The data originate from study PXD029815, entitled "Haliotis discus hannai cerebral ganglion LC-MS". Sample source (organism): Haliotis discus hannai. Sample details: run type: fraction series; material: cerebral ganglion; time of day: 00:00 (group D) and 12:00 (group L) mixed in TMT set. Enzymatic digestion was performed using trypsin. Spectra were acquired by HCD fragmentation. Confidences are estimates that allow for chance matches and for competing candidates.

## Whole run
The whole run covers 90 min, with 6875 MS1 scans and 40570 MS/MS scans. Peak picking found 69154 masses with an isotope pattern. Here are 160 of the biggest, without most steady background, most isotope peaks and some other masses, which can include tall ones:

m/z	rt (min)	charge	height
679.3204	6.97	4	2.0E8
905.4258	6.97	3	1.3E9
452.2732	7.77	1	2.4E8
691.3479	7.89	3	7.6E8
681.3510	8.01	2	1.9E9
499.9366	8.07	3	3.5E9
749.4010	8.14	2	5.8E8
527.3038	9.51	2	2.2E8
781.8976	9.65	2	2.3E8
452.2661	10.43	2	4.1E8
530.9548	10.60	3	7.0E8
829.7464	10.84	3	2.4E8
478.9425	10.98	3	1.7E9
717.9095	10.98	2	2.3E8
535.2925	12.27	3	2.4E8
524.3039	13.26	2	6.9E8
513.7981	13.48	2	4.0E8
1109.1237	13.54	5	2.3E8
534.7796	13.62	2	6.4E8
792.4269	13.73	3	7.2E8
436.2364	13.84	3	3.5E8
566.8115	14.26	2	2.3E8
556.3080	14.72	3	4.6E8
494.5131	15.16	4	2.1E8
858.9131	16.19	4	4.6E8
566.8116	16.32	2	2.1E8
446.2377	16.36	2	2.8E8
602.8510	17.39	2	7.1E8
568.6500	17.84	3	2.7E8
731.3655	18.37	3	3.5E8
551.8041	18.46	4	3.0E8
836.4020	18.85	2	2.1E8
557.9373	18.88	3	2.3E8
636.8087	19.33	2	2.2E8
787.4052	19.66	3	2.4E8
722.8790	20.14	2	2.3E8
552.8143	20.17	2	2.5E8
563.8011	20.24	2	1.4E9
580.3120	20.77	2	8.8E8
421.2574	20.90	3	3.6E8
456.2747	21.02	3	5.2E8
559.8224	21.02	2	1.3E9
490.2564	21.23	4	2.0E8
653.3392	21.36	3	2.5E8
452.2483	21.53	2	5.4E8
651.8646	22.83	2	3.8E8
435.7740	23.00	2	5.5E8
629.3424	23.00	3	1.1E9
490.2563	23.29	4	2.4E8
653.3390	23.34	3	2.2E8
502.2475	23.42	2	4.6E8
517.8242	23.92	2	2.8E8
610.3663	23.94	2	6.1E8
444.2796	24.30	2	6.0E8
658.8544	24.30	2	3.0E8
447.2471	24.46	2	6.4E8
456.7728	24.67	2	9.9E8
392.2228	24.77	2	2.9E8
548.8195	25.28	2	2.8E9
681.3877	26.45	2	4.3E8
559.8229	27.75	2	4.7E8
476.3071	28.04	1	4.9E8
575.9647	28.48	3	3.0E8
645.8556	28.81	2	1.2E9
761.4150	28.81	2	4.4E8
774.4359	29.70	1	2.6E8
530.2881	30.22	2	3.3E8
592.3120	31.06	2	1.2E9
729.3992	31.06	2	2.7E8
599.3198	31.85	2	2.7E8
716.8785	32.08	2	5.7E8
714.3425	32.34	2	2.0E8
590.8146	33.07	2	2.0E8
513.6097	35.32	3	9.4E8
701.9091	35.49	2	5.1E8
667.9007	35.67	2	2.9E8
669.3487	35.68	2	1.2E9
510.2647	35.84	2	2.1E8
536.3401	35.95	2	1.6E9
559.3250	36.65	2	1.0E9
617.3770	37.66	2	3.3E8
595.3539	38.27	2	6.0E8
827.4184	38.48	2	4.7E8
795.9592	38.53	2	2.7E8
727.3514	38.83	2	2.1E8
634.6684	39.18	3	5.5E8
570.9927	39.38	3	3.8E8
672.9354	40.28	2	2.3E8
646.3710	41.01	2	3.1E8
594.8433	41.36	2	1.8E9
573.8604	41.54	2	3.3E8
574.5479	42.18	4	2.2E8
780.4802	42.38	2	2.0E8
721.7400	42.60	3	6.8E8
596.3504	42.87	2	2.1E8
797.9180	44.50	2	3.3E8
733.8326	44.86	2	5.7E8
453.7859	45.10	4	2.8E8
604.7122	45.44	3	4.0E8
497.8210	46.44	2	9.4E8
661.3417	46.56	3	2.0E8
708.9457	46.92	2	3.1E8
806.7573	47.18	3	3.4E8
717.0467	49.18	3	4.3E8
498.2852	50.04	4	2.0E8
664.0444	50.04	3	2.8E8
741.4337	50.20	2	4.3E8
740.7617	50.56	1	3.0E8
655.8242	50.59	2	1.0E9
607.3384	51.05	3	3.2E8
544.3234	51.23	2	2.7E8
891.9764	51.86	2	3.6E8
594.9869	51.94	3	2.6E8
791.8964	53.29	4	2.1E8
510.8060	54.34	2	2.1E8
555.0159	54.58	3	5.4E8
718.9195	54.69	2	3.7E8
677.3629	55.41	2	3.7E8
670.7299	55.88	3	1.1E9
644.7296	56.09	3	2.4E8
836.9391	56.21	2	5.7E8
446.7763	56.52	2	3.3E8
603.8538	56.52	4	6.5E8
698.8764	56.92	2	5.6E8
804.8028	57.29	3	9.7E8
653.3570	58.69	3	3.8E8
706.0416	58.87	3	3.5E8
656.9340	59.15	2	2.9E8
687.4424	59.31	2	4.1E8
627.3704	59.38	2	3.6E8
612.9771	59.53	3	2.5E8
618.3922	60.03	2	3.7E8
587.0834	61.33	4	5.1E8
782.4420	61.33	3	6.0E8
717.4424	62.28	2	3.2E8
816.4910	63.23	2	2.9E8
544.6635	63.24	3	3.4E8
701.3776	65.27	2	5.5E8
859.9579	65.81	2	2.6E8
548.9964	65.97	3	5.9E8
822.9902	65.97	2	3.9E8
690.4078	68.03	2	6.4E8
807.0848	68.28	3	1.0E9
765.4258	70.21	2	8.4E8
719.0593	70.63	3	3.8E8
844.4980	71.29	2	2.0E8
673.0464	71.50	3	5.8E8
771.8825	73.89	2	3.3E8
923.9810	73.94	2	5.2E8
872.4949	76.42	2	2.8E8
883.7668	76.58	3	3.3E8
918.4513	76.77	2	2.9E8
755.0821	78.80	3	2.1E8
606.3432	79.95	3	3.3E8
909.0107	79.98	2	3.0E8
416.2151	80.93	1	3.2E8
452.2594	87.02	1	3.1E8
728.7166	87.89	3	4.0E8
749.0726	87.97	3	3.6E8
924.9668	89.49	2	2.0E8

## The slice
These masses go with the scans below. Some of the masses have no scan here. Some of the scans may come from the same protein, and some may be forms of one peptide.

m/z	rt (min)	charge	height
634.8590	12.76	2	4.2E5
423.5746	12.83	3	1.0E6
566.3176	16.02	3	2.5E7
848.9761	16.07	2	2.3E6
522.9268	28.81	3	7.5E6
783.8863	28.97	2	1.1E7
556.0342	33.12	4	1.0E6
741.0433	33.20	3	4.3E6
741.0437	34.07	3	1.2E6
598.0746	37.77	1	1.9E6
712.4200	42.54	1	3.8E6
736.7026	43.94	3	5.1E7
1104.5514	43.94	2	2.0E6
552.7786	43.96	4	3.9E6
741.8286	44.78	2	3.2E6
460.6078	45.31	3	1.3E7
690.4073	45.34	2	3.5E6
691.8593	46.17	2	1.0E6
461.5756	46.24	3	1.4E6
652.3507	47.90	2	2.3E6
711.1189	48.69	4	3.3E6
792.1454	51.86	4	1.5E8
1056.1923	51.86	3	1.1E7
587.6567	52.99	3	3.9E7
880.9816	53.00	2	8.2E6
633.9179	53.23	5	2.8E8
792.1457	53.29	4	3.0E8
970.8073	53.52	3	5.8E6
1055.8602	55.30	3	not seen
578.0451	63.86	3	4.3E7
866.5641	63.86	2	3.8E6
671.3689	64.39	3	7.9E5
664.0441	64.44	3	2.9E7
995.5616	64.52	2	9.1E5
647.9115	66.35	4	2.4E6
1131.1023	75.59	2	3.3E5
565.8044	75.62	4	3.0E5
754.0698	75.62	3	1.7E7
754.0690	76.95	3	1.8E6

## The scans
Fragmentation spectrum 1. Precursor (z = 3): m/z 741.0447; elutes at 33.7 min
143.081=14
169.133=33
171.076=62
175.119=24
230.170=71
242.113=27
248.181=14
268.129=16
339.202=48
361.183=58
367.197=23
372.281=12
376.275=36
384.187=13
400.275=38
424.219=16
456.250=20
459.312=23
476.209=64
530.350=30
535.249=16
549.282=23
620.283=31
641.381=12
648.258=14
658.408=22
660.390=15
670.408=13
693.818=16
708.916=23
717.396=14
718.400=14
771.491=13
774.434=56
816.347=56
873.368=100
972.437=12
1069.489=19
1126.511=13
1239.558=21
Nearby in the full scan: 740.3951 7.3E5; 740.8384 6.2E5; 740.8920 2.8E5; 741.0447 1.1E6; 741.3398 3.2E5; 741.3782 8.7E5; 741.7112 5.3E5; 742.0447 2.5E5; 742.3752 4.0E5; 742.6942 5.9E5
Matches:
1) [TMT6plex]-GLPYNHAN[Deamidated]C[Carbamidomethyl]EIQAM[Oxidation]K[TMT6plex] (confident)
Assigned peaks: 230.170 [cleaved tag]; 372.281 [a2]; 376.275 [y1]; 400.275 [b2]; 456.250 [b6 2+]; 459.312 [y2-CH4SO]; 530.350 [y3-CH4SO]; 549.282 [b8 2+]; 658.408 [y4-CH4SO]; 660.390 [b4]; 693.818 [b10 2+]; 771.491 [y5-CH4SO]; 774.434 [b5]

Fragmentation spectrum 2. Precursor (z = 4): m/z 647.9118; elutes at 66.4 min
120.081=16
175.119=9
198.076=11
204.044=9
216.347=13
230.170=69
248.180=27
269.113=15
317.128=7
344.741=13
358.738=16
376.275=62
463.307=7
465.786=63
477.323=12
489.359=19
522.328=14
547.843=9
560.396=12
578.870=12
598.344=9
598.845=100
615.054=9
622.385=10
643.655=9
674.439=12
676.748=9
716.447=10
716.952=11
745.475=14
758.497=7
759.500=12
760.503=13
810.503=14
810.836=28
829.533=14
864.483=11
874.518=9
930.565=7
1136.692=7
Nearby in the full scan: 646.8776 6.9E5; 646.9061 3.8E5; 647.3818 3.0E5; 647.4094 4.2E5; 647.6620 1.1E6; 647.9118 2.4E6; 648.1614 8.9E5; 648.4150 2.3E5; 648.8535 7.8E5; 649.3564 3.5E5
Matches:
1) [TMT6plex]-K[TMT6plex]EVDLLSLK[TMT6plex]EANAIK[TMT6plex] at M+1 (confident)
Assigned peaks: 230.170 [cleaved tag]; 358.738 [b2 2+]; 376.275 [y1]; 465.786 [b4 2+]; 489.359 [y2]; 522.328 [b5 2+]; 560.396 [y3]; 578.870 [b6 2+]; 615.054 [b10 3+]; 622.385 [b7 2+]; 674.439 [y4]; 676.748 [b12 3+]; 716.447 [y9 2+]; 716.952 [y9 2+ M+1]; 745.475 [y5]; 829.533 [y11 2+]; 874.518 [y6]; 930.565 [b4]

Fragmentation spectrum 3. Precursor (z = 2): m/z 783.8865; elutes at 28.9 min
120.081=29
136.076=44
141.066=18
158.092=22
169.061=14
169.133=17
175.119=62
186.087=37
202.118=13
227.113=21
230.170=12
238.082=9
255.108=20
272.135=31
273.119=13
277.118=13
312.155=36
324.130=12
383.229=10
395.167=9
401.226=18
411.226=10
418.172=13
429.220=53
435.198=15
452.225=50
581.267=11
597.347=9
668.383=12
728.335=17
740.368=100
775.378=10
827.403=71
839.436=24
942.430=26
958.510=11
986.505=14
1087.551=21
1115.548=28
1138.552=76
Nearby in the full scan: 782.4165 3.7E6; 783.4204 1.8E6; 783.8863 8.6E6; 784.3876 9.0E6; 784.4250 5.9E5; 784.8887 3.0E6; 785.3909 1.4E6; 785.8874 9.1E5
Matches:
1) ANSRPVDVFEYNR (confident)
Assigned peaks: 120.081 [immonium F]; 136.076 [immonium Y]; 158.092 [a2]; 169.061 [b2-NH3]; 175.119 [y1]; 186.087 [b2]; 255.108 [b3-H2O]; 272.135 [y2-NH3]; 273.119 [b3]; 277.118 [int. FE]; 312.155 [int. PVD]; 401.226 [a4]; 411.226 [int. PVDV]; 429.220 [b4]; 435.198 [y3-NH3]; 452.225 [y3]; 581.267 [y4]; 728.335 [y5]; 740.368 [b7]; 775.378 [p-NH3 2+]; 827.403 [y6]; 839.436 [b8]; 942.430 [y7]; 958.510 [a9]; 986.505 [b9]; 1087.551 [a10]; 1115.548 [b10]; 1138.552 [y9]

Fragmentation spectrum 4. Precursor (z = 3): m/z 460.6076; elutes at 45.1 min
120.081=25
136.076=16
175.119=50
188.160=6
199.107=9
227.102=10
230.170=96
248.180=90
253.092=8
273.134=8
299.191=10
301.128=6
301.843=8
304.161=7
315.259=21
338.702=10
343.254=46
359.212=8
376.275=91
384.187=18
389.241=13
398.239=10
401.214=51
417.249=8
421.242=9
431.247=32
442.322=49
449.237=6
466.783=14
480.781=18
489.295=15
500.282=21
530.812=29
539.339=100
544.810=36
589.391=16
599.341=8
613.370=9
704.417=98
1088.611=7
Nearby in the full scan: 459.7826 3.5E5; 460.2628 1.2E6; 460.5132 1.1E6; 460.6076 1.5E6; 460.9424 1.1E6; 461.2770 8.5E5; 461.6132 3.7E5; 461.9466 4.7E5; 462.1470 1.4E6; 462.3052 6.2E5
Matches:
1) [TMT6plex]-IVFDHYK[TMT6plex] (confident)
Assigned peaks: 120.081 [immonium F]; 136.076 [immonium Y]; 230.170 [cleaved tag]; 253.092 [int. DH]; 273.134 [int. HY-CO]; 301.128 [int. HY]; 315.259 [a1]; 338.702 [y3 2+]; 343.254 [b1]; 376.275 [y1]; 421.242 [b5 2+]; 442.322 [b2]; 539.339 [y2]; 589.391 [b3]; 704.417 [b4]

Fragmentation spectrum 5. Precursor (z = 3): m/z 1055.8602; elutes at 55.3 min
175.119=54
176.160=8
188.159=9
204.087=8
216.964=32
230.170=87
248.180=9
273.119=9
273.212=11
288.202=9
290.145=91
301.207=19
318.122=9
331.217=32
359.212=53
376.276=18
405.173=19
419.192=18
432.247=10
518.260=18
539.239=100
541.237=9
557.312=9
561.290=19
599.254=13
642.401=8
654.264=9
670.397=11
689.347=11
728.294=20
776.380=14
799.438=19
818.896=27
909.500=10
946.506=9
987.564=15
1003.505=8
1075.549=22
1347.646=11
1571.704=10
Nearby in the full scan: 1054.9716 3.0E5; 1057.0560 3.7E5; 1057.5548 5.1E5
Matches:
1) [TMT6plex]-EPTIEFEPALGDGLK[TMT6plex]HEDEGHDDR at M+1 (confident)
Assigned peaks: 175.119 [y1]; 230.170 [cleaved tag]; 273.119 [y2-NH3]; 290.145 [y2]; 331.217 [a1]; 359.212 [b1]; 405.173 [y3]; 557.312 [b3]; 599.254 [y5]; 642.401 [a4]; 670.397 [b4]; 728.294 [y6]; 799.438 [b5]; 818.896 [y12 2+]; 946.506 [b6]; 1075.549 [b7]

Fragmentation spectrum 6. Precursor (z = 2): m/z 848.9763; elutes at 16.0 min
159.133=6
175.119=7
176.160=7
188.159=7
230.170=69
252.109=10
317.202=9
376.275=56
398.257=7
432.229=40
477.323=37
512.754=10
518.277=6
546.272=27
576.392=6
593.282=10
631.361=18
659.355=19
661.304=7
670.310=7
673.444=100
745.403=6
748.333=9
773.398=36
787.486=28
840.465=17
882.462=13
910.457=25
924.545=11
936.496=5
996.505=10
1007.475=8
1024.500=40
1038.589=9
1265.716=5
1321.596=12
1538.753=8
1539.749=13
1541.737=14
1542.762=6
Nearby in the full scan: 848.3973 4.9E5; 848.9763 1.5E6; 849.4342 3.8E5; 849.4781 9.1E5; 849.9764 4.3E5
Matches:
1) [TMT6plex]-SDNINHNPVTK[TMT6plex] (confident)
Assigned peaks: 230.170 [cleaved tag]; 252.109 [int. NH]; 317.202 [b1]; 376.275 [y1]; 432.229 [b2]; 477.323 [y2]; 512.754 [b7 2+]; 518.277 [a3]; 546.272 [b3]; 576.392 [y3]; 631.361 [a4]; 659.355 [b4]; 673.444 [y4]; 745.403 [a5]; 773.398 [b5]; 787.486 [y5]; 840.465 [p-NH3 2+]; 882.462 [a6]; 910.457 [b6]; 924.545 [y6]; 996.505 [a7]; 1007.475 [b7-NH3]; 1024.500 [b7]; 1038.589 [y7]; 1265.716 [y9]

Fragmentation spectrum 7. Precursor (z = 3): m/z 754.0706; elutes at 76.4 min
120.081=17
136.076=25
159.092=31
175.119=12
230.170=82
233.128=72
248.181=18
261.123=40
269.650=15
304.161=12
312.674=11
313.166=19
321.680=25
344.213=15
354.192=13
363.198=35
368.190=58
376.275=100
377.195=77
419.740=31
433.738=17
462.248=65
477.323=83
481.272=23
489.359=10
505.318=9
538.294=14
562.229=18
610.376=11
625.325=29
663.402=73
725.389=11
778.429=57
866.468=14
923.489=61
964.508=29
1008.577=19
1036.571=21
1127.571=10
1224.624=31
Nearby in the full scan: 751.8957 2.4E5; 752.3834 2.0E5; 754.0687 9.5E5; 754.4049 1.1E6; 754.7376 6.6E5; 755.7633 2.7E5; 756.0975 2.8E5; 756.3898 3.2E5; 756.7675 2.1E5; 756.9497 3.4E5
Matches:
1) [TMT6plex]-NHGSQIGIPYWDWTK[TMT6plex] (confident)
Assigned peaks: 136.076 [immonium Y]; 159.092 [immonium W]; 230.170 [cleaved tag]; 233.128 [int. PY-CO]; 261.123 [int. PY]; 269.650 [b3 2+]; 304.161 [b4-H2O 2+]; 313.166 [b4 2+]; 344.213 [b1]; 368.190 [b5-H2O 2+]; 376.275 [y1]; 377.195 [b5 2+]; 433.738 [b6 2+]; 462.248 [b7 2+]; 477.323 [y2]; 481.272 [b2]; 538.294 [b3]; 562.229 [int. PYWD]; 625.325 [b4]; 663.402 [y3]; 778.429 [y4]; 866.468 [b6]; 923.489 [b7]; 964.508 [y5]; 1008.577 [a8]; 1036.571 [b8]; 1127.571 [y6]; 1224.624 [y7]

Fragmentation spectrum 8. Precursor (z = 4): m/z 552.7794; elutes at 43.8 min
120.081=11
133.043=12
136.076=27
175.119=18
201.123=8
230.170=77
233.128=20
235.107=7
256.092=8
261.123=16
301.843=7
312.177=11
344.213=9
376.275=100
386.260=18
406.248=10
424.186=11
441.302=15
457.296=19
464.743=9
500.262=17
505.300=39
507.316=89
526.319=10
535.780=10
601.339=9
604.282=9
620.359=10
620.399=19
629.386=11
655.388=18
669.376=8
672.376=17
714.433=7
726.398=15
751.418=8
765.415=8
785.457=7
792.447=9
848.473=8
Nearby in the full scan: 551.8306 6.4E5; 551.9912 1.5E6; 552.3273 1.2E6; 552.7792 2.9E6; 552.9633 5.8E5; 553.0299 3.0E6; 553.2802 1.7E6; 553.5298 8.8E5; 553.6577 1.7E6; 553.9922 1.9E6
Matches:
1) M[Oxidation]K[TMT6plex]PYYAADC[Carbamidomethyl]AGDLMK[TMT6plex] (confident)
Assigned peaks: 133.043 [immonium C(cam)]; 136.076 [immonium Y]; 230.170 [cleaved tag]; 233.128 [int. PY-CO]; 235.107 [int. YA]; 261.123 [int. PY]; 376.275 [y1]; 424.186 [int. PYY]; 441.302 [b2-CH4SO]; 464.743 [b5 2+]; 500.262 [b6 2+]; 505.300 [b2]; 507.316 [y2]; 535.780 [b7 2+]; 620.399 [y3]; 765.415 [b4]; 792.447 [y5]

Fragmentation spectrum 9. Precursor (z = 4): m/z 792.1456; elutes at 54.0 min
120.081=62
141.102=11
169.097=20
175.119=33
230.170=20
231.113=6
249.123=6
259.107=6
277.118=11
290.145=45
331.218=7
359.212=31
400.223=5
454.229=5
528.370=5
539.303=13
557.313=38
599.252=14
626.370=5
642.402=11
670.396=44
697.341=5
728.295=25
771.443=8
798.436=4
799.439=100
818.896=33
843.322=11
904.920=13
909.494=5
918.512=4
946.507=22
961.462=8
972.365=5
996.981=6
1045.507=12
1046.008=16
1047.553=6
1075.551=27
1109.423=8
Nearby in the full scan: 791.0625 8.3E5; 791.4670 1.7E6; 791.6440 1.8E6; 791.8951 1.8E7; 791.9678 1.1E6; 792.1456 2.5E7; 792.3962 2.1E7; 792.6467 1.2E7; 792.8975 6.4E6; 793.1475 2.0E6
Matches:
1) [TMT6plex]-EPTIEFEPALGDGLK[TMT6plex]HEDEGHDDR at M+1 (confident)
Assigned peaks: 120.081 [immonium F]; 141.102 [int. PA-CO]; 169.097 [int. PA]; 175.119 [y1]; 230.170 [cleaved tag]; 249.123 [int. EF-CO]; 259.107 [int. EF-H2O]; 277.118 [int. EF]; 290.145 [y2]; 331.218 [a1]; 359.212 [b1]; 454.229 [int. PALGD]; 528.370 [int. GLK[TMT6plex]]; 539.303 [b3-H2O]; 557.313 [b3]; 599.252 [y5]; 642.402 [a4]; 670.396 [b4]; 697.341 [y17 3+]; 728.295 [y6]; 771.443 [a5]; 799.439 [b5]; 818.896 [y12 2+]; 843.322 [y7]; 904.920 [y14 2+]; 918.512 [a6]; 946.507 [b6]; 961.462 [y15 2+]; 972.365 [y8]; 996.981 [y16 2+]; 1045.507 [y17 2+]; 1046.008 [y17 2+ M+1]; 1047.553 [a7]; 1075.551 [b7]; 1109.423 [y9]

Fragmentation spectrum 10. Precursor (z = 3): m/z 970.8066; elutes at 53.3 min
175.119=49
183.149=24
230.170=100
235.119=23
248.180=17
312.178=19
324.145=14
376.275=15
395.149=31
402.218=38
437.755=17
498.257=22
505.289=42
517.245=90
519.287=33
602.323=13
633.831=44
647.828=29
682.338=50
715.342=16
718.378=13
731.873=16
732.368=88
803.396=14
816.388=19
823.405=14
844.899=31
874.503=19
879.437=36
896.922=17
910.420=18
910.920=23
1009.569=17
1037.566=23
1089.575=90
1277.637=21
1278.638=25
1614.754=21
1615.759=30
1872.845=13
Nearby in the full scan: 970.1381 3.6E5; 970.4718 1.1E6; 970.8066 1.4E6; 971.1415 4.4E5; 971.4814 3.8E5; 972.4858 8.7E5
Matches:
1) [TMT6plex]-DDK[TMT6plex]YPC[Carbamidomethyl]C[Carbamidomethyl]VHGMPIFPHWHR (fairly confident)
Assigned peaks: 175.119 [y1]; 230.170 [cleaved tag]; 312.178 [y2]; 498.257 [y3]; 715.342 [y5-NH3]; 732.368 [y5]; 879.437 [y6]; 1089.575 [y8]; 1277.637 [y10]; 1278.638 [y10 M+1]

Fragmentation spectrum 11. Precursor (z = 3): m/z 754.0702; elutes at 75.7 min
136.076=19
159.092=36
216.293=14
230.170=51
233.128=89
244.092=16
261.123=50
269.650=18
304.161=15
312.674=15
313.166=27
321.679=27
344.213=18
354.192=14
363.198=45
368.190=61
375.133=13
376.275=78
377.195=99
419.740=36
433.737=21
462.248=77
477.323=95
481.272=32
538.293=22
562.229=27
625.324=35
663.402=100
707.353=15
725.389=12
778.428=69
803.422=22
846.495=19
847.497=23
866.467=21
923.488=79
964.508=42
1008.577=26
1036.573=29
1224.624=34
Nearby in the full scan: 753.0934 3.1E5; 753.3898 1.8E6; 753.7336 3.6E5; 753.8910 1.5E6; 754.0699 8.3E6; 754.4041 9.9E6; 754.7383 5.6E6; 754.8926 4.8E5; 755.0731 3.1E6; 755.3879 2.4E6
The same precursor as scan 7. The peaks in common include scan 7's b7 2+, b8, y1, y2, y3, y4, y5 and y7.
Matches:
1) [TMT6plex]-NHGSQIGIPYWDWTK[TMT6plex] (confident)
Assigned peaks: 136.076 [immonium Y]; 159.092 [immonium W]; 230.170 [cleaved tag]; 233.128 [int. PY-CO]; 261.123 [int. PY]; 269.650 [b3 2+]; 304.161 [b4-H2O 2+]; 313.166 [b4 2+]; 344.213 [b1]; 368.190 [b5-H2O 2+]; 376.275 [y1]; 377.195 [b5 2+]; 433.737 [b6 2+]; 462.248 [b7 2+]; 477.323 [y2]; 481.272 [b2]; 538.293 [b3]; 562.229 [int. PYWD]; 625.324 [b4]; 663.402 [y3]; 778.428 [y4]; 866.467 [b6]; 923.488 [b7]; 964.508 [y5]; 1008.577 [a8]; 1036.573 [b8]; 1224.624 [y7]

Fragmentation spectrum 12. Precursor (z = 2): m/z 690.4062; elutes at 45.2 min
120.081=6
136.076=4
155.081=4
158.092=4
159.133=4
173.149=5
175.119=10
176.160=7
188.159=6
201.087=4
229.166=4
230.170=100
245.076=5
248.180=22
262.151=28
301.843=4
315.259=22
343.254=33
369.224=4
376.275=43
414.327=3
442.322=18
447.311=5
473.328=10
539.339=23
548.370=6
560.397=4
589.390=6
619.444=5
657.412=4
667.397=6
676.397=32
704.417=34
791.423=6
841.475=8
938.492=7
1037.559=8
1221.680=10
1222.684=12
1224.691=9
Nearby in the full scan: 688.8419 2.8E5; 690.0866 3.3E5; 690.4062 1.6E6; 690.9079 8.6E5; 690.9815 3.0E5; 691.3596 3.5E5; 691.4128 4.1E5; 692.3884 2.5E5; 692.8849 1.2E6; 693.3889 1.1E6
Same neutral mass as scan 4, in a different charge state and at about the same time. Shared peaks include that scan's b1, b2, b3, b4, y1 and y2.
Matches:
1) [TMT6plex]-IVFDHYK[TMT6plex] (confident)
Assigned peaks: 120.081 [immonium F]; 136.076 [immonium Y]; 230.170 [cleaved tag]; 315.259 [a1]; 343.254 [b1]; 376.275 [y1]; 414.327 [a2]; 442.322 [b2]; 539.339 [y2]; 589.390 [b3]; 676.397 [y3]; 704.417 [b4]; 791.423 [y4]; 841.475 [b5]; 938.492 [y5]; 1037.559 [y6]

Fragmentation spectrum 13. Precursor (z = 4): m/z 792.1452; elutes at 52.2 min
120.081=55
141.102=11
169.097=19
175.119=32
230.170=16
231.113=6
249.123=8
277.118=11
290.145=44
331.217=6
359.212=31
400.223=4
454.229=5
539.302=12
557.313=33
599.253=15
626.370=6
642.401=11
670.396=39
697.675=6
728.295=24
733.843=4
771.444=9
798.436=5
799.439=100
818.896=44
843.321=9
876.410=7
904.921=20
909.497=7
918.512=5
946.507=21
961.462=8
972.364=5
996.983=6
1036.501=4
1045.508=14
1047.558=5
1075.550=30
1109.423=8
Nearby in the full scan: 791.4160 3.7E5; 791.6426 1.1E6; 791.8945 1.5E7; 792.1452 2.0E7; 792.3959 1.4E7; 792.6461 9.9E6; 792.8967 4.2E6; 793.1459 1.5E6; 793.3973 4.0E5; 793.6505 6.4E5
Matches:
1) [TMT6plex]-EPTIEFEPALGDGLK[TMT6plex]HEDEGHDDR at M+1 (confident)
Assigned peaks: 120.081 [immonium F]; 141.102 [int. PA-CO]; 169.097 [int. PA]; 175.119 [y1]; 230.170 [cleaved tag]; 249.123 [int. EF-CO]; 277.118 [int. EF]; 290.145 [y2]; 331.217 [a1]; 359.212 [b1]; 454.229 [int. PALGD]; 539.302 [b3-H2O]; 557.313 [b3]; 599.253 [y5]; 642.401 [a4]; 670.396 [b4]; 728.295 [y6]; 733.843 [y10 2+]; 771.444 [a5]; 799.439 [b5]; 818.896 [y12 2+]; 843.321 [y7]; 876.410 [y13 2+]; 904.921 [y14 2+]; 918.512 [a6]; 946.507 [b6]; 961.462 [y15 2+]; 972.364 [y8]; 996.983 [y16 2+]; 1036.501 [y17-H2O 2+]; 1045.508 [y17 2+]; 1047.558 [a7]; 1075.550 [b7]; 1109.423 [y9]

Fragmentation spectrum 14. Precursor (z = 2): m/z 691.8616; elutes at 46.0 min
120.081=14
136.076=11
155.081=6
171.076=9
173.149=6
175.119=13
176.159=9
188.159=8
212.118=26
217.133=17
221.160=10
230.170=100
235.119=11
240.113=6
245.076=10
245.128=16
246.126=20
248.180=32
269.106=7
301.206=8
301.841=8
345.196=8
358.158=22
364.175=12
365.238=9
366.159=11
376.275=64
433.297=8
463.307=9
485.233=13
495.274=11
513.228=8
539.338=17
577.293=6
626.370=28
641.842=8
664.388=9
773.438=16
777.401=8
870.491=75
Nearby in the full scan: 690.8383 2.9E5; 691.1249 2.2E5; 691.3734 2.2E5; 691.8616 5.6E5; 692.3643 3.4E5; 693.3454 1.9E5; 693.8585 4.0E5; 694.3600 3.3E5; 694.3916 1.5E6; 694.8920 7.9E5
Matches:
1) FPMHPFSYK[TMT6plex] (confident)
Assigned peaks: 120.081 [immonium F]; 136.076 [immonium Y]; 217.133 [a2]; 230.170 [cleaved tag]; 235.119 [int. HP]; 245.128 [b2]; 269.106 [int. MH]; 358.158 [b3-H2O]; 366.159 [int. PMH]; 376.275 [y1]; 485.233 [a4]; 495.274 [y6-H2O 2+]; 513.228 [b4]; 539.338 [y2]; 626.370 [y3]; 773.438 [y4]; 870.491 [y5]

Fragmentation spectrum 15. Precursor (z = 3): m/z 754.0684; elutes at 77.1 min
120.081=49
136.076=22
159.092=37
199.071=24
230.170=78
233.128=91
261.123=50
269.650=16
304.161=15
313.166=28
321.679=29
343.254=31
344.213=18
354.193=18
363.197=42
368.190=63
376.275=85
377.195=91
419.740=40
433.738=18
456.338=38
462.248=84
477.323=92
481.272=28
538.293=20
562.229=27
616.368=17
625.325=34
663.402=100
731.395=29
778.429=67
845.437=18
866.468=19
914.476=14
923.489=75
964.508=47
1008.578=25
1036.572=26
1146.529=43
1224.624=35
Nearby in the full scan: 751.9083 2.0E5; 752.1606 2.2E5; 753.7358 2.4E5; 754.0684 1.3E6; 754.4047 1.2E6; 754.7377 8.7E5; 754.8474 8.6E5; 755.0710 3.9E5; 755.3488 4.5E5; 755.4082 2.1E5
Same precursor as scan 11. The peaks in common include that scan's b7 2+, b8, y1, y2, y3, y4, y5 and y7.
Matches:
1) [TMT6plex]-NHGSQIGIPYWDWTK[TMT6plex] (confident)
Assigned peaks: 136.076 [immonium Y]; 159.092 [immonium W]; 230.170 [cleaved tag]; 233.128 [int. PY-CO]; 261.123 [int. PY]; 269.650 [b3 2+]; 304.161 [b4-H2O 2+]; 313.166 [b4 2+]; 344.213 [b1]; 368.190 [b5-H2O 2+]; 376.275 [y1]; 377.195 [b5 2+]; 433.738 [b6 2+]; 462.248 [b7 2+]; 477.323 [y2]; 481.272 [b2]; 538.293 [b3]; 562.229 [int. PYWD]; 625.325 [b4]; 663.402 [y3]; 778.429 [y4]; 866.468 [b6]; 923.489 [b7]; 964.508 [y5]; 1008.578 [a8]; 1036.572 [b8]; 1224.624 [y7]

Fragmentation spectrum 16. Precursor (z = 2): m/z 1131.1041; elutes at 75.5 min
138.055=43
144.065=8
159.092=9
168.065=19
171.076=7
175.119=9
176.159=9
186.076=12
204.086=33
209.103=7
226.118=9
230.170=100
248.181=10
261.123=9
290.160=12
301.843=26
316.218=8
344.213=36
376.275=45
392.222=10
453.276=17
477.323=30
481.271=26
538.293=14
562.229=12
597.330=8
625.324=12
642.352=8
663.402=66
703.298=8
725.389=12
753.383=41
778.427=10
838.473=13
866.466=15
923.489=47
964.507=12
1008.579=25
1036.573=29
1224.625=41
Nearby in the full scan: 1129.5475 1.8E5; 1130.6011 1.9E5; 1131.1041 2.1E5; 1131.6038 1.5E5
Matches:
1) [TMT6plex]-NHGSQIGIPYWDWTK[TMT6plex] at M+1 (confident)
Assigned peaks: 159.092 [immonium W]; 230.170 [cleaved tag]; 261.123 [int. PY]; 316.218 [a1]; 344.213 [b1]; 376.275 [y1]; 453.276 [a2]; 477.323 [y2]; 481.271 [b2]; 538.293 [b3]; 562.229 [int. PYWD]; 597.330 [a4]; 625.324 [b4]; 663.402 [y3]; 725.389 [a5]; 753.383 [b5]; 778.427 [y4]; 838.473 [a6]; 866.466 [b6]; 923.489 [b7]; 964.507 [y5]; 1008.579 [a8]; 1036.573 [b8]; 1224.625 [y7]

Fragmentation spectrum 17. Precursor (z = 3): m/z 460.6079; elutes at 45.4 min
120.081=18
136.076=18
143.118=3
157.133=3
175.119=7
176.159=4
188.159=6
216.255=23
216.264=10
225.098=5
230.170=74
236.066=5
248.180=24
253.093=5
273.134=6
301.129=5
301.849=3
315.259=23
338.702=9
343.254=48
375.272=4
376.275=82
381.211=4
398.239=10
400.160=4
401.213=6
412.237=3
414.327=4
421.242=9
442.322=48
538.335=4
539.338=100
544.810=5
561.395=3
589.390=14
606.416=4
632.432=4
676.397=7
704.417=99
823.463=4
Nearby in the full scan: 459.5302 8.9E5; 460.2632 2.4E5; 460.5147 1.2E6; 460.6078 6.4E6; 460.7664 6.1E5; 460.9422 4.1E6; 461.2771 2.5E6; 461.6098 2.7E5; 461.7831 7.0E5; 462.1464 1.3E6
Same precursor as scan 4 and at about the same time. The peaks in common include scan 4's b1, b2, b3, b4, b5 2+, y1, y2 and y3 2+.
Matches:
1) [TMT6plex]-IVFDHYK[TMT6plex] (confident)
Assigned peaks: 120.081 [immonium F]; 136.076 [immonium Y]; 225.098 [int. DH-CO]; 230.170 [cleaved tag]; 253.093 [int. DH]; 273.134 [int. HY-CO]; 301.129 [int. HY]; 315.259 [a1]; 338.702 [y3 2+]; 343.254 [b1]; 376.275 [y1]; 400.160 [int. FDH]; 412.237 [b5-H2O 2+]; 414.327 [a2]; 421.242 [b5 2+]; 442.322 [b2]; 539.338 [y2]; 561.395 [a3]; 589.390 [b3]; 676.397 [y3]; 704.417 [b4]; 823.463 [b5-H2O]

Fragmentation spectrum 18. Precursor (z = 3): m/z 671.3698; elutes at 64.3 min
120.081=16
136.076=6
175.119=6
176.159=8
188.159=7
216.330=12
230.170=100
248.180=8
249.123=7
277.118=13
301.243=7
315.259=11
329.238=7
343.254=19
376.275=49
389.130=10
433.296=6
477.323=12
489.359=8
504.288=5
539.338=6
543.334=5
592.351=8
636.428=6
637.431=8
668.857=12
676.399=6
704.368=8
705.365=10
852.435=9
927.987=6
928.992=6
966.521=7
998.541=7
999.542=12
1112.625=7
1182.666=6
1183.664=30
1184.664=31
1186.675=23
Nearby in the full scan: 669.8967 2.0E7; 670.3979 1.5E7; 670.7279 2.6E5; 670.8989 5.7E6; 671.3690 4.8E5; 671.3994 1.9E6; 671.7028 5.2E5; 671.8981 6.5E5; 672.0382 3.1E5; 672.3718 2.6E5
Matches:
1) [TMT6plex]-VNSVPNIVFDHYK[TMT6plex] with a sodium ion in place of a proton (+21.982 Da) (unlocalised) (tentative)
Assigned peaks: 120.081 [immonium F]; 136.076 [immonium Y]; 230.170 [cleaved tag]; 301.243 [a1]; 329.238 [b1]; 376.275 [y1]; 539.338 [y2]; 676.399 [y3]; 1182.666 [b9-NH3]

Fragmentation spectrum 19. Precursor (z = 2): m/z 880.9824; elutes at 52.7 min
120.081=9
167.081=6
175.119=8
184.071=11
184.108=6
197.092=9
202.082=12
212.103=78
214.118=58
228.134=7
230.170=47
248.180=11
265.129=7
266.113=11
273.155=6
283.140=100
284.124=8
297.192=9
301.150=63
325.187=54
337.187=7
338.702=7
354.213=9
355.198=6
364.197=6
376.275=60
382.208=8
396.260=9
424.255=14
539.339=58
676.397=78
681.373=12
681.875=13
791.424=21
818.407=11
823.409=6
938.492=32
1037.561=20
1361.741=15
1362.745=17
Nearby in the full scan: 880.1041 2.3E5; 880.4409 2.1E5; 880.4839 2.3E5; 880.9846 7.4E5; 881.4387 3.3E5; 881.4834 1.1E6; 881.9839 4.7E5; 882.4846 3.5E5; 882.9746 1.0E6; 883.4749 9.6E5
Relative to scan 17, the neutral mass is about 381.15 Da heavier. Recurring here: scan 17's y1, y2 and y3.
Matches:
1) VNSVPNIVFDHYK[TMT6plex] (confident)
Assigned peaks: 120.081 [immonium F]; 184.071 [int. NS-H2O]; 184.108 [int. PN-CO]; 197.092 [b2-NH3]; 202.082 [int. NS]; 212.103 [int. PN]; 214.118 [b2]; 228.134 [int. NI]; 230.170 [cleaved tag]; 273.155 [a3]; 283.140 [b3-H2O]; 284.124 [b3-NH3]; 301.150 [b3]; 325.187 [int. PNI]; 376.275 [y1]; 382.208 [b4-H2O]; 424.255 [int. VPNI]; 539.339 [y2]; 676.397 [y3]; 681.373 [y9 2+]; 681.875 [y9 2+ M+1]; 791.424 [y4]; 938.492 [y5]; 1037.561 [y6]; 1361.741 [y9]; 1362.745 [y9 M+1]

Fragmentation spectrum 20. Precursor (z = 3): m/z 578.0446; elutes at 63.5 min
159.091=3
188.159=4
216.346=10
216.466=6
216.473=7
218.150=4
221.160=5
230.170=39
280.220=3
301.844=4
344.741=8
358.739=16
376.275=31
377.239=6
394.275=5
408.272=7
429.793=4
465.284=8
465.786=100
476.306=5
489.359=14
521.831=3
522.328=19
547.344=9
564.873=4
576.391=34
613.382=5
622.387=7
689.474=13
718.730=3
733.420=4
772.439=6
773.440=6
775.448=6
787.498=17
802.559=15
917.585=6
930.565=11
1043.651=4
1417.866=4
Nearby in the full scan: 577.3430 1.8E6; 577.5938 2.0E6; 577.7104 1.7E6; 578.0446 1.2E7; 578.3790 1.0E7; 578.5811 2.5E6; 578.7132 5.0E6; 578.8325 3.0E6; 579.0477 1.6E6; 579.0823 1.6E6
Matches:
1) [TMT6plex]-K[TMT6plex]EVDLLSLK[TMT6plex] (confident)
Assigned peaks: 230.170 [cleaved tag]; 358.739 [b2 2+]; 376.275 [y1]; 408.272 [b3 2+]; 465.786 [b4 2+]; 489.359 [y2]; 522.328 [b5 2+]; 576.391 [y3]; 613.382 [b7-H2O 2+]; 622.387 [b7 2+]; 689.474 [y4]; 802.559 [y5]; 917.585 [y6]; 930.565 [b4]; 1043.651 [b5]

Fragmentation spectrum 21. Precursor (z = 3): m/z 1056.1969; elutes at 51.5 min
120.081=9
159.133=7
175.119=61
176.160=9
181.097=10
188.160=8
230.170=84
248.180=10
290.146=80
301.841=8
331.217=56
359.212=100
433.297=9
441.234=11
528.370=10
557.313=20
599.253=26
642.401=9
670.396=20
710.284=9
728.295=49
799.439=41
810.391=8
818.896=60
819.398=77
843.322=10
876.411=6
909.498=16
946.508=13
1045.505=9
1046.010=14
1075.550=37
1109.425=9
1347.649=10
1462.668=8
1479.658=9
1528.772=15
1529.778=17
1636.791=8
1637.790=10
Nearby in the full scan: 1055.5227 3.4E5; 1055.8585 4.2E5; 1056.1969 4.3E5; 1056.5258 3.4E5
Matches:
1) [TMT6plex]-EPTIEFEPALGDGLK[TMT6plex]HEDEGHDDR at M+2 (confident)
Assigned peaks: 120.081 [immonium F]; 175.119 [y1]; 230.170 [cleaved tag]; 290.146 [y2]; 331.217 [a1]; 359.212 [b1]; 441.234 [int. PTIE]; 528.370 [int. GLK[TMT6plex]]; 557.313 [b3]; 599.253 [y5]; 642.401 [a4]; 670.396 [b4]; 710.284 [y6-H2O]; 728.295 [y6]; 799.439 [b5]; 818.896 [y12 2+]; 819.398 [y12 2+ M+1]; 843.322 [y7]; 876.411 [y13 2+]; 946.508 [b6]; 1045.505 [y17 2+]; 1046.010 [y17 2+ M+1]; 1075.550 [b7]; 1109.425 [y9]; 1528.772 [b12]; 1529.778 [b12 M+1]; 1636.791 [y12]; 1637.790 [y12 M+1]

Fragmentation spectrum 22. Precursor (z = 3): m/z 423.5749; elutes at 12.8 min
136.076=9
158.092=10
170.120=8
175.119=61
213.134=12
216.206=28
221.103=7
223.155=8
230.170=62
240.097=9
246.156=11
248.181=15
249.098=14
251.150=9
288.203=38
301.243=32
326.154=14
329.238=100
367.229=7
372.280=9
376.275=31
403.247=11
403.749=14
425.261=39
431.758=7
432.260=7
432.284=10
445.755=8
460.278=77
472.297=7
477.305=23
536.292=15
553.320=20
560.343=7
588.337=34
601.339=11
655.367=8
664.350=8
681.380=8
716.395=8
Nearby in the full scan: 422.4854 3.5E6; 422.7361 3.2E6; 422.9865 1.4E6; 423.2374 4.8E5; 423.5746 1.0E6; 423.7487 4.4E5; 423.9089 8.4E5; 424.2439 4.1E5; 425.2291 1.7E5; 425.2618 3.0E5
Matches:
1) [TMT6plex]-VMQQQHLR (confident)
Assigned peaks: 158.092 [y1-NH3]; 175.119 [y1]; 213.134 [y3 2+]; 223.155 [int. HL-CO]; 230.170 [cleaved tag]; 251.150 [int. HL]; 288.203 [y2]; 301.243 [a1]; 329.238 [b1]; 425.261 [y3]; 432.284 [a2]; 460.278 [b2]; 536.292 [y4-NH3]; 553.320 [y4]; 560.343 [a3]; 588.337 [b3]; 664.350 [y5-NH3]; 681.380 [y5]; 716.395 [b4]

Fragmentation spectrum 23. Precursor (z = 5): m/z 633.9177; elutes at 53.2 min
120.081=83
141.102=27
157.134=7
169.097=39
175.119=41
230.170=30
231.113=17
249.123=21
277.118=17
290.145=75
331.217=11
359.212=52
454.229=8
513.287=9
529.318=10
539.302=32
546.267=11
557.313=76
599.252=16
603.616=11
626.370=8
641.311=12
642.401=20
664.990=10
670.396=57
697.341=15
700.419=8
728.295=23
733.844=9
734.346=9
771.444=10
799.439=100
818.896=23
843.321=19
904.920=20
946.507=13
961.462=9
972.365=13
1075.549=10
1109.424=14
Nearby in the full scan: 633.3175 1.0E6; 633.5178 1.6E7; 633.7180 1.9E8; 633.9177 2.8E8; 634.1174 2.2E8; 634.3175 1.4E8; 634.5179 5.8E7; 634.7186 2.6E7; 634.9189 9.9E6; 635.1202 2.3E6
Matches:
1) [TMT6plex]-EPTIEFEPALGDGLK[TMT6plex]HEDEGHDDR at M+1 (confident)
Assigned peaks: 120.081 [immonium F]; 141.102 [int. PA-CO]; 169.097 [int. PA]; 175.119 [y1]; 230.170 [cleaved tag]; 249.123 [int. EF-CO]; 277.118 [int. EF]; 290.145 [y2]; 331.217 [a1]; 359.212 [b1]; 454.229 [int. PALGD]; 529.318 [a3]; 539.302 [b3-H2O]; 546.267 [y12 3+]; 557.313 [b3]; 599.252 [y5]; 603.616 [y14 3+]; 641.311 [y15 3+]; 642.401 [a4]; 664.990 [y16 3+]; 670.396 [b4]; 697.341 [y17 3+]; 728.295 [y6]; 733.844 [y10 2+]; 734.346 [y10 2+ M+1]; 771.444 [a5]; 799.439 [b5]; 818.896 [y12 2+]; 843.321 [y7]; 904.920 [y14 2+]; 946.507 [b6]; 961.462 [y15 2+]; 972.365 [y8]; 1075.549 [b7]; 1109.424 [y9]

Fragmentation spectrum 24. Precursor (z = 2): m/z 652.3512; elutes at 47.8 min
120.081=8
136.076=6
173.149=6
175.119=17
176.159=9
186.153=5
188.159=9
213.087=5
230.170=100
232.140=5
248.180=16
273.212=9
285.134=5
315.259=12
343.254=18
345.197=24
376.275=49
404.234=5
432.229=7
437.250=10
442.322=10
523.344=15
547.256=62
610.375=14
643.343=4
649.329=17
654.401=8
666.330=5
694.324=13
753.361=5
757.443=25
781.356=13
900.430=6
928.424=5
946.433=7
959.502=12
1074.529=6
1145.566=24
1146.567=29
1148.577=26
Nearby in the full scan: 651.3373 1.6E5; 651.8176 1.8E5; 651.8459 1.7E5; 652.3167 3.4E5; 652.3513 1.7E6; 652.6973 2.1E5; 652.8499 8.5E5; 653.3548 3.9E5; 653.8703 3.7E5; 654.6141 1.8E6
Matches:
1) [TMT6plex]-DSDFSFK[TMT6plex] (confident)
Assigned peaks: 120.081 [immonium F]; 230.170 [cleaved tag]; 345.197 [b1]; 376.275 [y1]; 404.234 [a2]; 432.229 [b2]; 523.344 [y2]; 547.256 [b3]; 610.375 [y3]; 643.343 [p-H2O 2+]; 666.330 [a4]; 694.324 [b4]; 753.361 [a5]; 757.443 [y4]; 781.356 [b5]; 900.430 [a6]; 928.424 [b6]; 959.502 [y6]

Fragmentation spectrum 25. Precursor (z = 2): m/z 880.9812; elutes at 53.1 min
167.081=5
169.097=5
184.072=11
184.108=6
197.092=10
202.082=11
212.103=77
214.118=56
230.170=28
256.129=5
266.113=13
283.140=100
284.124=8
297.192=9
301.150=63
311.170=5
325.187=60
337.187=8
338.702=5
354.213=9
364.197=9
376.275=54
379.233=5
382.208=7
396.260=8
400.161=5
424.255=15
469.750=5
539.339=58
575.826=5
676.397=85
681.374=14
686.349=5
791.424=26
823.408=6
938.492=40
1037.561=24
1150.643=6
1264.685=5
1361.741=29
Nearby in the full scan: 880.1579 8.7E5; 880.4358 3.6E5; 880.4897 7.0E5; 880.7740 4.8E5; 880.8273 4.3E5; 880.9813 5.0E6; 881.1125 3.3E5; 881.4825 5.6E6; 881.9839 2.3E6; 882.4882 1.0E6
Same precursor as scan 19 and at about the same time. Shared peaks include scan 19's y1, y2, y3, y4, y5, y6, y9 and y9 2+.
Matches:
1) VNSVPNIVFDHYK[TMT6plex] (confident)
Assigned peaks: 184.072 [int. NS-H2O]; 184.108 [int. PN-CO]; 197.092 [b2-NH3]; 202.082 [int. NS]; 212.103 [int. PN]; 214.118 [b2]; 230.170 [cleaved tag]; 283.140 [b3-H2O]; 284.124 [b3-NH3]; 301.150 [b3]; 311.170 [int. VPN]; 325.187 [int. PNI]; 376.275 [y1]; 382.208 [b4-H2O]; 400.161 [int. FDH]; 424.255 [int. VPNI]; 539.339 [y2]; 575.826 [y7 2+]; 676.397 [y3]; 681.374 [y9 2+]; 686.349 [int. PNIVFD]; 791.424 [y4]; 938.492 [y5]; 1037.561 [y6]; 1150.643 [y7]; 1264.685 [y8]; 1361.741 [y9]

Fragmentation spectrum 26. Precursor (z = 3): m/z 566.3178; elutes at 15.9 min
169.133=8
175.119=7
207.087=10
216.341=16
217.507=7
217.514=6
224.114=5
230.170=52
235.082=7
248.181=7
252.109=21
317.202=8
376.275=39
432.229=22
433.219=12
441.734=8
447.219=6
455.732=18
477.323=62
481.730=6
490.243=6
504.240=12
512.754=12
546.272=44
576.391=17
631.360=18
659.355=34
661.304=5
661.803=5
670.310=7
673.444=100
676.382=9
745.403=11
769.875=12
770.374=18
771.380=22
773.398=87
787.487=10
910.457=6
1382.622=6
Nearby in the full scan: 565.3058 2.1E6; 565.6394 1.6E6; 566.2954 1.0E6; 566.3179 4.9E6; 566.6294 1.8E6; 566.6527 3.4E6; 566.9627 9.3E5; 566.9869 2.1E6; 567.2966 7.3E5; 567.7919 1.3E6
The same neutral mass as scan 6, in a different charge state and at about the same time. Shared peaks include scan 6's b5, b6, b7 2+, y1, y2, y3, y4 and y5.
Matches:
1) [TMT6plex]-SDNINHNPVTK[TMT6plex] (confident)
Assigned peaks: 224.114 [int. NH-CO]; 230.170 [cleaved tag]; 252.109 [int. NH]; 317.202 [b1]; 376.275 [y1]; 432.229 [b2]; 447.219 [b6-NH3 2+]; 455.732 [b6 2+]; 477.323 [y2]; 504.240 [b7-NH3 2+]; 512.754 [b7 2+]; 546.272 [b3]; 576.391 [y3]; 631.360 [a4]; 659.355 [b4]; 673.444 [y4]; 745.403 [a5]; 773.398 [b5]; 787.487 [y5]; 910.457 [b6]

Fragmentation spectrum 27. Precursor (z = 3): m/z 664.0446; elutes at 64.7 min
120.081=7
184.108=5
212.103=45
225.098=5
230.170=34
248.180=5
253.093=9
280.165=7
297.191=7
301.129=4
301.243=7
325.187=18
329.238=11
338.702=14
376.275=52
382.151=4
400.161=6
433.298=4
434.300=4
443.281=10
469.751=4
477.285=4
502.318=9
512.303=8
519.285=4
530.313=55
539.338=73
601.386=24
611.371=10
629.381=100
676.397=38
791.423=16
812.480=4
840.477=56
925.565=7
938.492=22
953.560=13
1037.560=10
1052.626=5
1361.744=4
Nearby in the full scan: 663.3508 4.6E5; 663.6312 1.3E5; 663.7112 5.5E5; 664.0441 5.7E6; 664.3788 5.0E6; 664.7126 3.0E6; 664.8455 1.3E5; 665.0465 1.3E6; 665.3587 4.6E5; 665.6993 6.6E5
Against scan 19, this peptide measures about 229.16 Da heavier. Shared peaks include that scan's y1, y2, y3, y4, y5, y6 and y9. Moved by the same mass: scan 19's b2 to 443.281, b3 to 530.313.
Matches:
1) [TMT6plex]-VNSVPNIVFDHYK[TMT6plex] (confident)
Assigned peaks: 120.081 [immonium F]; 184.108 [int. PN-CO]; 212.103 [int. PN]; 225.098 [int. DH-CO]; 230.170 [cleaved tag]; 253.093 [int. DH]; 301.129 [int. HY]; 301.243 [a1]; 325.187 [int. PNI]; 329.238 [b1]; 338.702 [y3 2+]; 376.275 [y1]; 400.161 [int. FDH]; 443.281 [b2]; 469.751 [y5 2+]; 502.318 [a3]; 512.303 [b3-H2O]; 519.285 [y6 2+]; 530.313 [b3]; 539.338 [y2]; 601.386 [a4]; 611.371 [b4-H2O]; 629.381 [b4]; 676.397 [y3]; 791.423 [y4]; 812.480 [a6]; 840.477 [b6]; 925.565 [a7]; 938.492 [y5]; 953.560 [b7]; 1037.560 [y6]; 1052.626 [b8]; 1361.744 [y9]

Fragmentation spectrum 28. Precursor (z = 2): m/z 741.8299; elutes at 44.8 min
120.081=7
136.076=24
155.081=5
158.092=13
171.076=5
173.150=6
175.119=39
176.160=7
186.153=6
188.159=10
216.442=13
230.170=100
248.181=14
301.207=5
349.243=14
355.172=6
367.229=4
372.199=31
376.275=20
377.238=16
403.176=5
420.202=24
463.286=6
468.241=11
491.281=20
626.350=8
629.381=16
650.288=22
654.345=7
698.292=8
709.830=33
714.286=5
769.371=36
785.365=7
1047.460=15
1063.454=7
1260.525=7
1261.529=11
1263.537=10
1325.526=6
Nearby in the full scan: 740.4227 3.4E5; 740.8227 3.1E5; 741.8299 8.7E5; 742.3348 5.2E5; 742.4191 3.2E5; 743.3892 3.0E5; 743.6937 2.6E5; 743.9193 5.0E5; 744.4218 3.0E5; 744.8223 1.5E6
Matches:
1) [TMT6plex]-FNYDYDNM[Oxidation]R (confident)
Assigned peaks: 120.081 [immonium F]; 136.076 [immonium Y]; 158.092 [y1-NH3]; 175.119 [y1]; 230.170 [cleaved tag]; 349.243 [a1]; 372.199 [y3-CH4SO]; 377.238 [b1]; 463.286 [a2]; 491.281 [b2]; 626.350 [a3]; 650.288 [y5-CH4SO]; 654.345 [b3]; 709.830 [p-CH4SO 2+]; 714.286 [y5]; 769.371 [b4]; 1047.460 [b6]

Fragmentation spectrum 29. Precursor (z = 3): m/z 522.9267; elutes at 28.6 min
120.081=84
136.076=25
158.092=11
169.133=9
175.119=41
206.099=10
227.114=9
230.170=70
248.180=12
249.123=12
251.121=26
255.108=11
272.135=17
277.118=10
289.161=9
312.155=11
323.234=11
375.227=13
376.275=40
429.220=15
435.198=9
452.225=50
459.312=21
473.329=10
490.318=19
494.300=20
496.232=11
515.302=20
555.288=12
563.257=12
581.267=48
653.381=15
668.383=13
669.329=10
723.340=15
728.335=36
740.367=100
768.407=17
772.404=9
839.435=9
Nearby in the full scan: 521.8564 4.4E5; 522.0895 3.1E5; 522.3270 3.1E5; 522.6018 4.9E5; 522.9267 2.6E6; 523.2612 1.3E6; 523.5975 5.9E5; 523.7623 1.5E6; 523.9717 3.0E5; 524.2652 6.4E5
The same neutral mass as scan 3, at another charge and at about the same time. The peaks in common include scan 3's b4, b7, b8, y1, y3, y4 and y5.
Matches:
1) ANSRPVDVFEYNR (confident)
Assigned peaks: 120.081 [immonium F]; 136.076 [immonium Y]; 158.092 [a2]; 175.119 [y1]; 249.123 [int. FE-CO]; 255.108 [b3-H2O]; 272.135 [y2-NH3]; 277.118 [int. FE]; 289.161 [y2]; 312.155 [int. PVD]; 429.220 [b4]; 435.198 [y3-NH3]; 452.225 [y3]; 563.257 [y4-H2O]; 581.267 [y4]; 723.340 [b7-NH3]; 728.335 [y5]; 740.367 [b7]; 839.435 [b8]

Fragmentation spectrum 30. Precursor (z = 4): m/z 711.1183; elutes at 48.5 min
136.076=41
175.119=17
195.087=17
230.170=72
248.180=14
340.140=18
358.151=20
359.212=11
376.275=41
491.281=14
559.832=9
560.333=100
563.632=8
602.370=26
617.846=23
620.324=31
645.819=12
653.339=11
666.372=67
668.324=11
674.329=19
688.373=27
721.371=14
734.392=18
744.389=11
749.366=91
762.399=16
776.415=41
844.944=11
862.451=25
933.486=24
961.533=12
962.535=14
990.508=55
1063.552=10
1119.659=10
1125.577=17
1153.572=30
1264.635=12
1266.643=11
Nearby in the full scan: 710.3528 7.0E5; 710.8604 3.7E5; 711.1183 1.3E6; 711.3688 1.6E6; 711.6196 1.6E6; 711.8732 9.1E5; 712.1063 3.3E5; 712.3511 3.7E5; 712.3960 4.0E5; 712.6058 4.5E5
Matches:
1) [TMT6plex]-GGFEEIAGYHGYPN[Deamidated]K[TMT6plex]C[Carbamidomethyl]PEK[TMT6plex] (confident)
Assigned peaks: 136.076 [immonium Y]; 195.087 [int. HG]; 230.170 [cleaved tag]; 358.151 [int. GYH]; 376.275 [y1]; 491.281 [b3]; 560.333 [y5 2+]; 563.632 [y10 3+]; 602.370 [y3]; 617.846 [y6 2+]; 620.324 [b4]; 645.819 [b10 2+]; 666.372 [y7 2+]; 674.329 [b11 2+]; 721.371 [a5]; 744.389 [y4-H2O]; 749.366 [b5]; 762.399 [y4]; 776.415 [y9 2+]; 844.944 [y10 2+]; 862.451 [b6]; 933.486 [b7]; 990.508 [b8]; 1119.659 [y5]; 1125.577 [a9]; 1153.572 [b9]

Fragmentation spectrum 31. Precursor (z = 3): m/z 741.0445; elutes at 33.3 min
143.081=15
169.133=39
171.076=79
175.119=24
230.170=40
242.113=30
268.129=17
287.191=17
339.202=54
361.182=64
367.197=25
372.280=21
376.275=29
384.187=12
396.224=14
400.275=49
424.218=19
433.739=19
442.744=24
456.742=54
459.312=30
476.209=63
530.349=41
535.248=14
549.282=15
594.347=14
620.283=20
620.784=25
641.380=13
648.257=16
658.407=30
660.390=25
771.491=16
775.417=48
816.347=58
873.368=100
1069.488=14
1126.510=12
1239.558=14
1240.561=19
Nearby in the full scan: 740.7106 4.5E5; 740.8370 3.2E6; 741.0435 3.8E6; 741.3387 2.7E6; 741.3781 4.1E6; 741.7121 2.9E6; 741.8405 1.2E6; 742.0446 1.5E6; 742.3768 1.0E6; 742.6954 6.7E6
Same precursor as scan 1 and at about the same time. A modification may sit on another residue here, which would move the fragments between the two sites. Shared peaks include that scan's b2, b4, b8 2+ and y1.
Matches:
1) [TMT6plex]-GLPYN[Deamidated]HANC[Carbamidomethyl]EIQAM[Oxidation]K[TMT6plex] (confident)
Assigned peaks: 230.170 [cleaved tag]; 287.191 [b1]; 372.280 [a2]; 376.275 [y1]; 400.275 [b2]; 456.742 [b6 2+]; 459.312 [y2-CH4SO]; 530.349 [y3-CH4SO]; 549.282 [b8 2+]; 594.347 [y3]; 620.784 [b9-NH3 2+]; 658.407 [y4-CH4SO]; 660.390 [b4]; 771.491 [y5-CH4SO]; 775.417 [b5]; 1240.561 [b9-NH3]

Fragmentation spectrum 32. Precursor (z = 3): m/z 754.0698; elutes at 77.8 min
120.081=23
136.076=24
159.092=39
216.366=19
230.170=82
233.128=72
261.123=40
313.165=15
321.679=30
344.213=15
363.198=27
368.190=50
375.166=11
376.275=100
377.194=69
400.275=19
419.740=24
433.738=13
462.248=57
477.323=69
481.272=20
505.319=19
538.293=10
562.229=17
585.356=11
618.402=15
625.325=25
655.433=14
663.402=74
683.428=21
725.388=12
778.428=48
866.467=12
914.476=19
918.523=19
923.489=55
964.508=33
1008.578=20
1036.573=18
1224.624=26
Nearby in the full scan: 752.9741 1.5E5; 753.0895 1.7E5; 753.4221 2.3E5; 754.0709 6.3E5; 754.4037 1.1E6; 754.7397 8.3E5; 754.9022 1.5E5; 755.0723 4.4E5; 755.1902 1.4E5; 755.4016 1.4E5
The same precursor as scan 11, but 2 min later. The peaks in common include scan 11's b7 2+, b8, y1, y2, y3, y4, y5 and y7.
Matches:
1) [TMT6plex]-NHGSQIGIPYWDWTK[TMT6plex] (confident)
Assigned peaks: 136.076 [immonium Y]; 159.092 [immonium W]; 230.170 [cleaved tag]; 233.128 [int. PY-CO]; 261.123 [int. PY]; 313.165 [b4 2+]; 344.213 [b1]; 368.190 [b5-H2O 2+]; 376.275 [y1]; 377.194 [b5 2+]; 433.738 [b6 2+]; 462.248 [b7 2+]; 477.323 [y2]; 481.272 [b2]; 538.293 [b3]; 562.229 [int. PYWD]; 625.325 [b4]; 663.402 [y3]; 778.428 [y4]; 866.467 [b6]; 923.489 [b7]; 964.508 [y5]; 1008.578 [a8]; 1036.573 [b8]; 1224.624 [y7]

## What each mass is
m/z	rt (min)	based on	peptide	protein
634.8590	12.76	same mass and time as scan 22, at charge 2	[TMT6plex]-VMQQQHLR	Hemocyanin type 1 (A0A7R6RYX0)
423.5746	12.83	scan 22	[TMT6plex]-VMQQQHLR	Hemocyanin type 1 (A0A7R6RYX0)
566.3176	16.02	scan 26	[TMT6plex]-SDNINHNPVTK[TMT6plex]	Hemocyanin type 1 (A0A7R6RYX0)
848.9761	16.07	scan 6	[TMT6plex]-SDNINHNPVTK[TMT6plex]	Hemocyanin type 1 (A0A7R6RYX0)
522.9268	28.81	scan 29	ANSRPVDVFEYNR	Hemocyanin type 1 (A0A7R6RYX0)
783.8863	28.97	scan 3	ANSRPVDVFEYNR	Hemocyanin type 1 (A0A7R6RYX0)
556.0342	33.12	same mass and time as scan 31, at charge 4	[TMT6plex]-GLPYN[Deamidated]HANC[Carbamidomethyl]EIQAM[Oxidation]K[TMT6plex]	Hemocyanin type 1 (A0A7R6RYX0)
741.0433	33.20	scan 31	[TMT6plex]-GLPYN[Deamidated]HANC[Carbamidomethyl]EIQAM[Oxidation]K[TMT6plex]	Hemocyanin type 1 (A0A7R6RYX0)
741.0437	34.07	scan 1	[TMT6plex]-GLPYNHAN[Deamidated]C[Carbamidomethyl]EIQAM[Oxidation]K[TMT6plex]	Hemocyanin type 1 (A0A7R6RYX0)
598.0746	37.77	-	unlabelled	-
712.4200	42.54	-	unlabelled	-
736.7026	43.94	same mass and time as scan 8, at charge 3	M[Oxidation]K[TMT6plex]PYYAADC[Carbamidomethyl]AGDLMK[TMT6plex]	Hemocyanin type 1 (A0A7R6RYX0)
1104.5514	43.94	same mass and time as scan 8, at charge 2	M[Oxidation]K[TMT6plex]PYYAADC[Carbamidomethyl]AGDLMK[TMT6plex]	Hemocyanin type 1 (A0A7R6RYX0)
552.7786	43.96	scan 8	M[Oxidation]K[TMT6plex]PYYAADC[Carbamidomethyl]AGDLMK[TMT6plex]	Hemocyanin type 1 (A0A7R6RYX0)
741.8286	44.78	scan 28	[TMT6plex]-FNYDYDNM[Oxidation]R	Hemocyanin type 1 (A0A7R6RYX0)
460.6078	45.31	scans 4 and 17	[TMT6plex]-IVFDHYK[TMT6plex]	Hemocyanin type 1 (A0A7R6RYX0)
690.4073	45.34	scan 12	[TMT6plex]-IVFDHYK[TMT6plex]	Hemocyanin type 1 (A0A7R6RYX0)
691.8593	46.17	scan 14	FPMHPFSYK[TMT6plex]	Hemocyanin type 1 (A0A7R6RYX0)
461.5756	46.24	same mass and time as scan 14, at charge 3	FPMHPFSYK[TMT6plex]	Hemocyanin type 1 (A0A7R6RYX0)
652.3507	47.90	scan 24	[TMT6plex]-DSDFSFK[TMT6plex]	Hemocyanin type 1 (A0A7R6RYX0)
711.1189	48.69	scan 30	[TMT6plex]-GGFEEIAGYHGYPN[Deamidated]K[TMT6plex]C[Carbamidomethyl]PEK[TMT6plex]	Hemocyanin type 1 (A0A7R6RYX0)
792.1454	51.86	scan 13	[TMT6plex]-EPTIEFEPALGDGLK[TMT6plex]HEDEGHDDR at M+1	Hemocyanin type 1 (A0A7R6RYX0)
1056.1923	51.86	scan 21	[TMT6plex]-EPTIEFEPALGDGLK[TMT6plex]HEDEGHDDR at M+2	Hemocyanin type 1 (A0A7R6RYX0)
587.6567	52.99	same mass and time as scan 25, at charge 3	VNSVPNIVFDHYK[TMT6plex]	Hemocyanin type 1 (A0A7R6RYX0)
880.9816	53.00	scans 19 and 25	VNSVPNIVFDHYK[TMT6plex]	Hemocyanin type 1 (A0A7R6RYX0)
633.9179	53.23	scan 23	[TMT6plex]-EPTIEFEPALGDGLK[TMT6plex]HEDEGHDDR at M+1	Hemocyanin type 1 (A0A7R6RYX0)
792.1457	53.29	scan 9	[TMT6plex]-EPTIEFEPALGDGLK[TMT6plex]HEDEGHDDR at M+1	Hemocyanin type 1 (A0A7R6RYX0)
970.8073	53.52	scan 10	[TMT6plex]-DDK[TMT6plex]YPC[Carbamidomethyl]C[Carbamidomethyl]VHGMPIFPHWHR	Hemocyanin type 1 (A0A7R6RYX0)
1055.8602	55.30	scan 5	[TMT6plex]-EPTIEFEPALGDGLK[TMT6plex]HEDEGHDDR at M+1	Hemocyanin type 1 (A0A7R6RYX0)
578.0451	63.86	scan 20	[TMT6plex]-K[TMT6plex]EVDLLSLK[TMT6plex]	Hemocyanin type 1 (A0A7R6RYX0)
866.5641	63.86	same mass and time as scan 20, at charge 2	[TMT6plex]-K[TMT6plex]EVDLLSLK[TMT6plex]	Hemocyanin type 1 (A0A7R6RYX0)
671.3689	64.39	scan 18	[TMT6plex]-VNSVPNIVFDHYK[TMT6plex] with a sodium ion in place of a proton (+21.982 Da); the site is not settled (only a guess)	Hemocyanin type 1 (A0A7R6RYX0), if the peptide is right
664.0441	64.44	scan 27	[TMT6plex]-VNSVPNIVFDHYK[TMT6plex]	Hemocyanin type 1 (A0A7R6RYX0)
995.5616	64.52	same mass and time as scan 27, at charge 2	[TMT6plex]-VNSVPNIVFDHYK[TMT6plex]	Hemocyanin type 1 (A0A7R6RYX0)
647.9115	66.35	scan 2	[TMT6plex]-K[TMT6plex]EVDLLSLK[TMT6plex]EANAIK[TMT6plex] at M+1	Hemocyanin type 1 (A0A7R6RYX0)
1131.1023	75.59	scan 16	[TMT6plex]-NHGSQIGIPYWDWTK[TMT6plex] at M+1	Hemocyanin type 1 (A0A7R6RYX0)
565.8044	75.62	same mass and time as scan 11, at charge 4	[TMT6plex]-NHGSQIGIPYWDWTK[TMT6plex]	Hemocyanin type 1 (A0A7R6RYX0)
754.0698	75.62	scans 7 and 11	[TMT6plex]-NHGSQIGIPYWDWTK[TMT6plex]	Hemocyanin type 1 (A0A7R6RYX0)
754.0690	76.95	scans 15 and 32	[TMT6plex]-NHGSQIGIPYWDWTK[TMT6plex]	Hemocyanin type 1 (A0A7R6RYX0)

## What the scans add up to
- Scans 1, 2, 3, 4, 5, 6, 7, 8, 9, 10, 11, 12, 13, 14, 15, 16, 17, 19, 20, 21, 22, 23, 24, 25, 26, 27, 28, 29, 30, 31 and 32: 16 peptides of Hemocyanin type 1 (A0A7R6RYX0, Haliotis discus). These scans cover residues 2738-2752, 2759-2782, 2869-2876, 2878-2884, 2902-2925, 2933-2947, 2960-2978, 2980-2998, 3010-3024, 3147-3170 and 3180-3201 of its 3420 residues. Scan 18 may belong here too.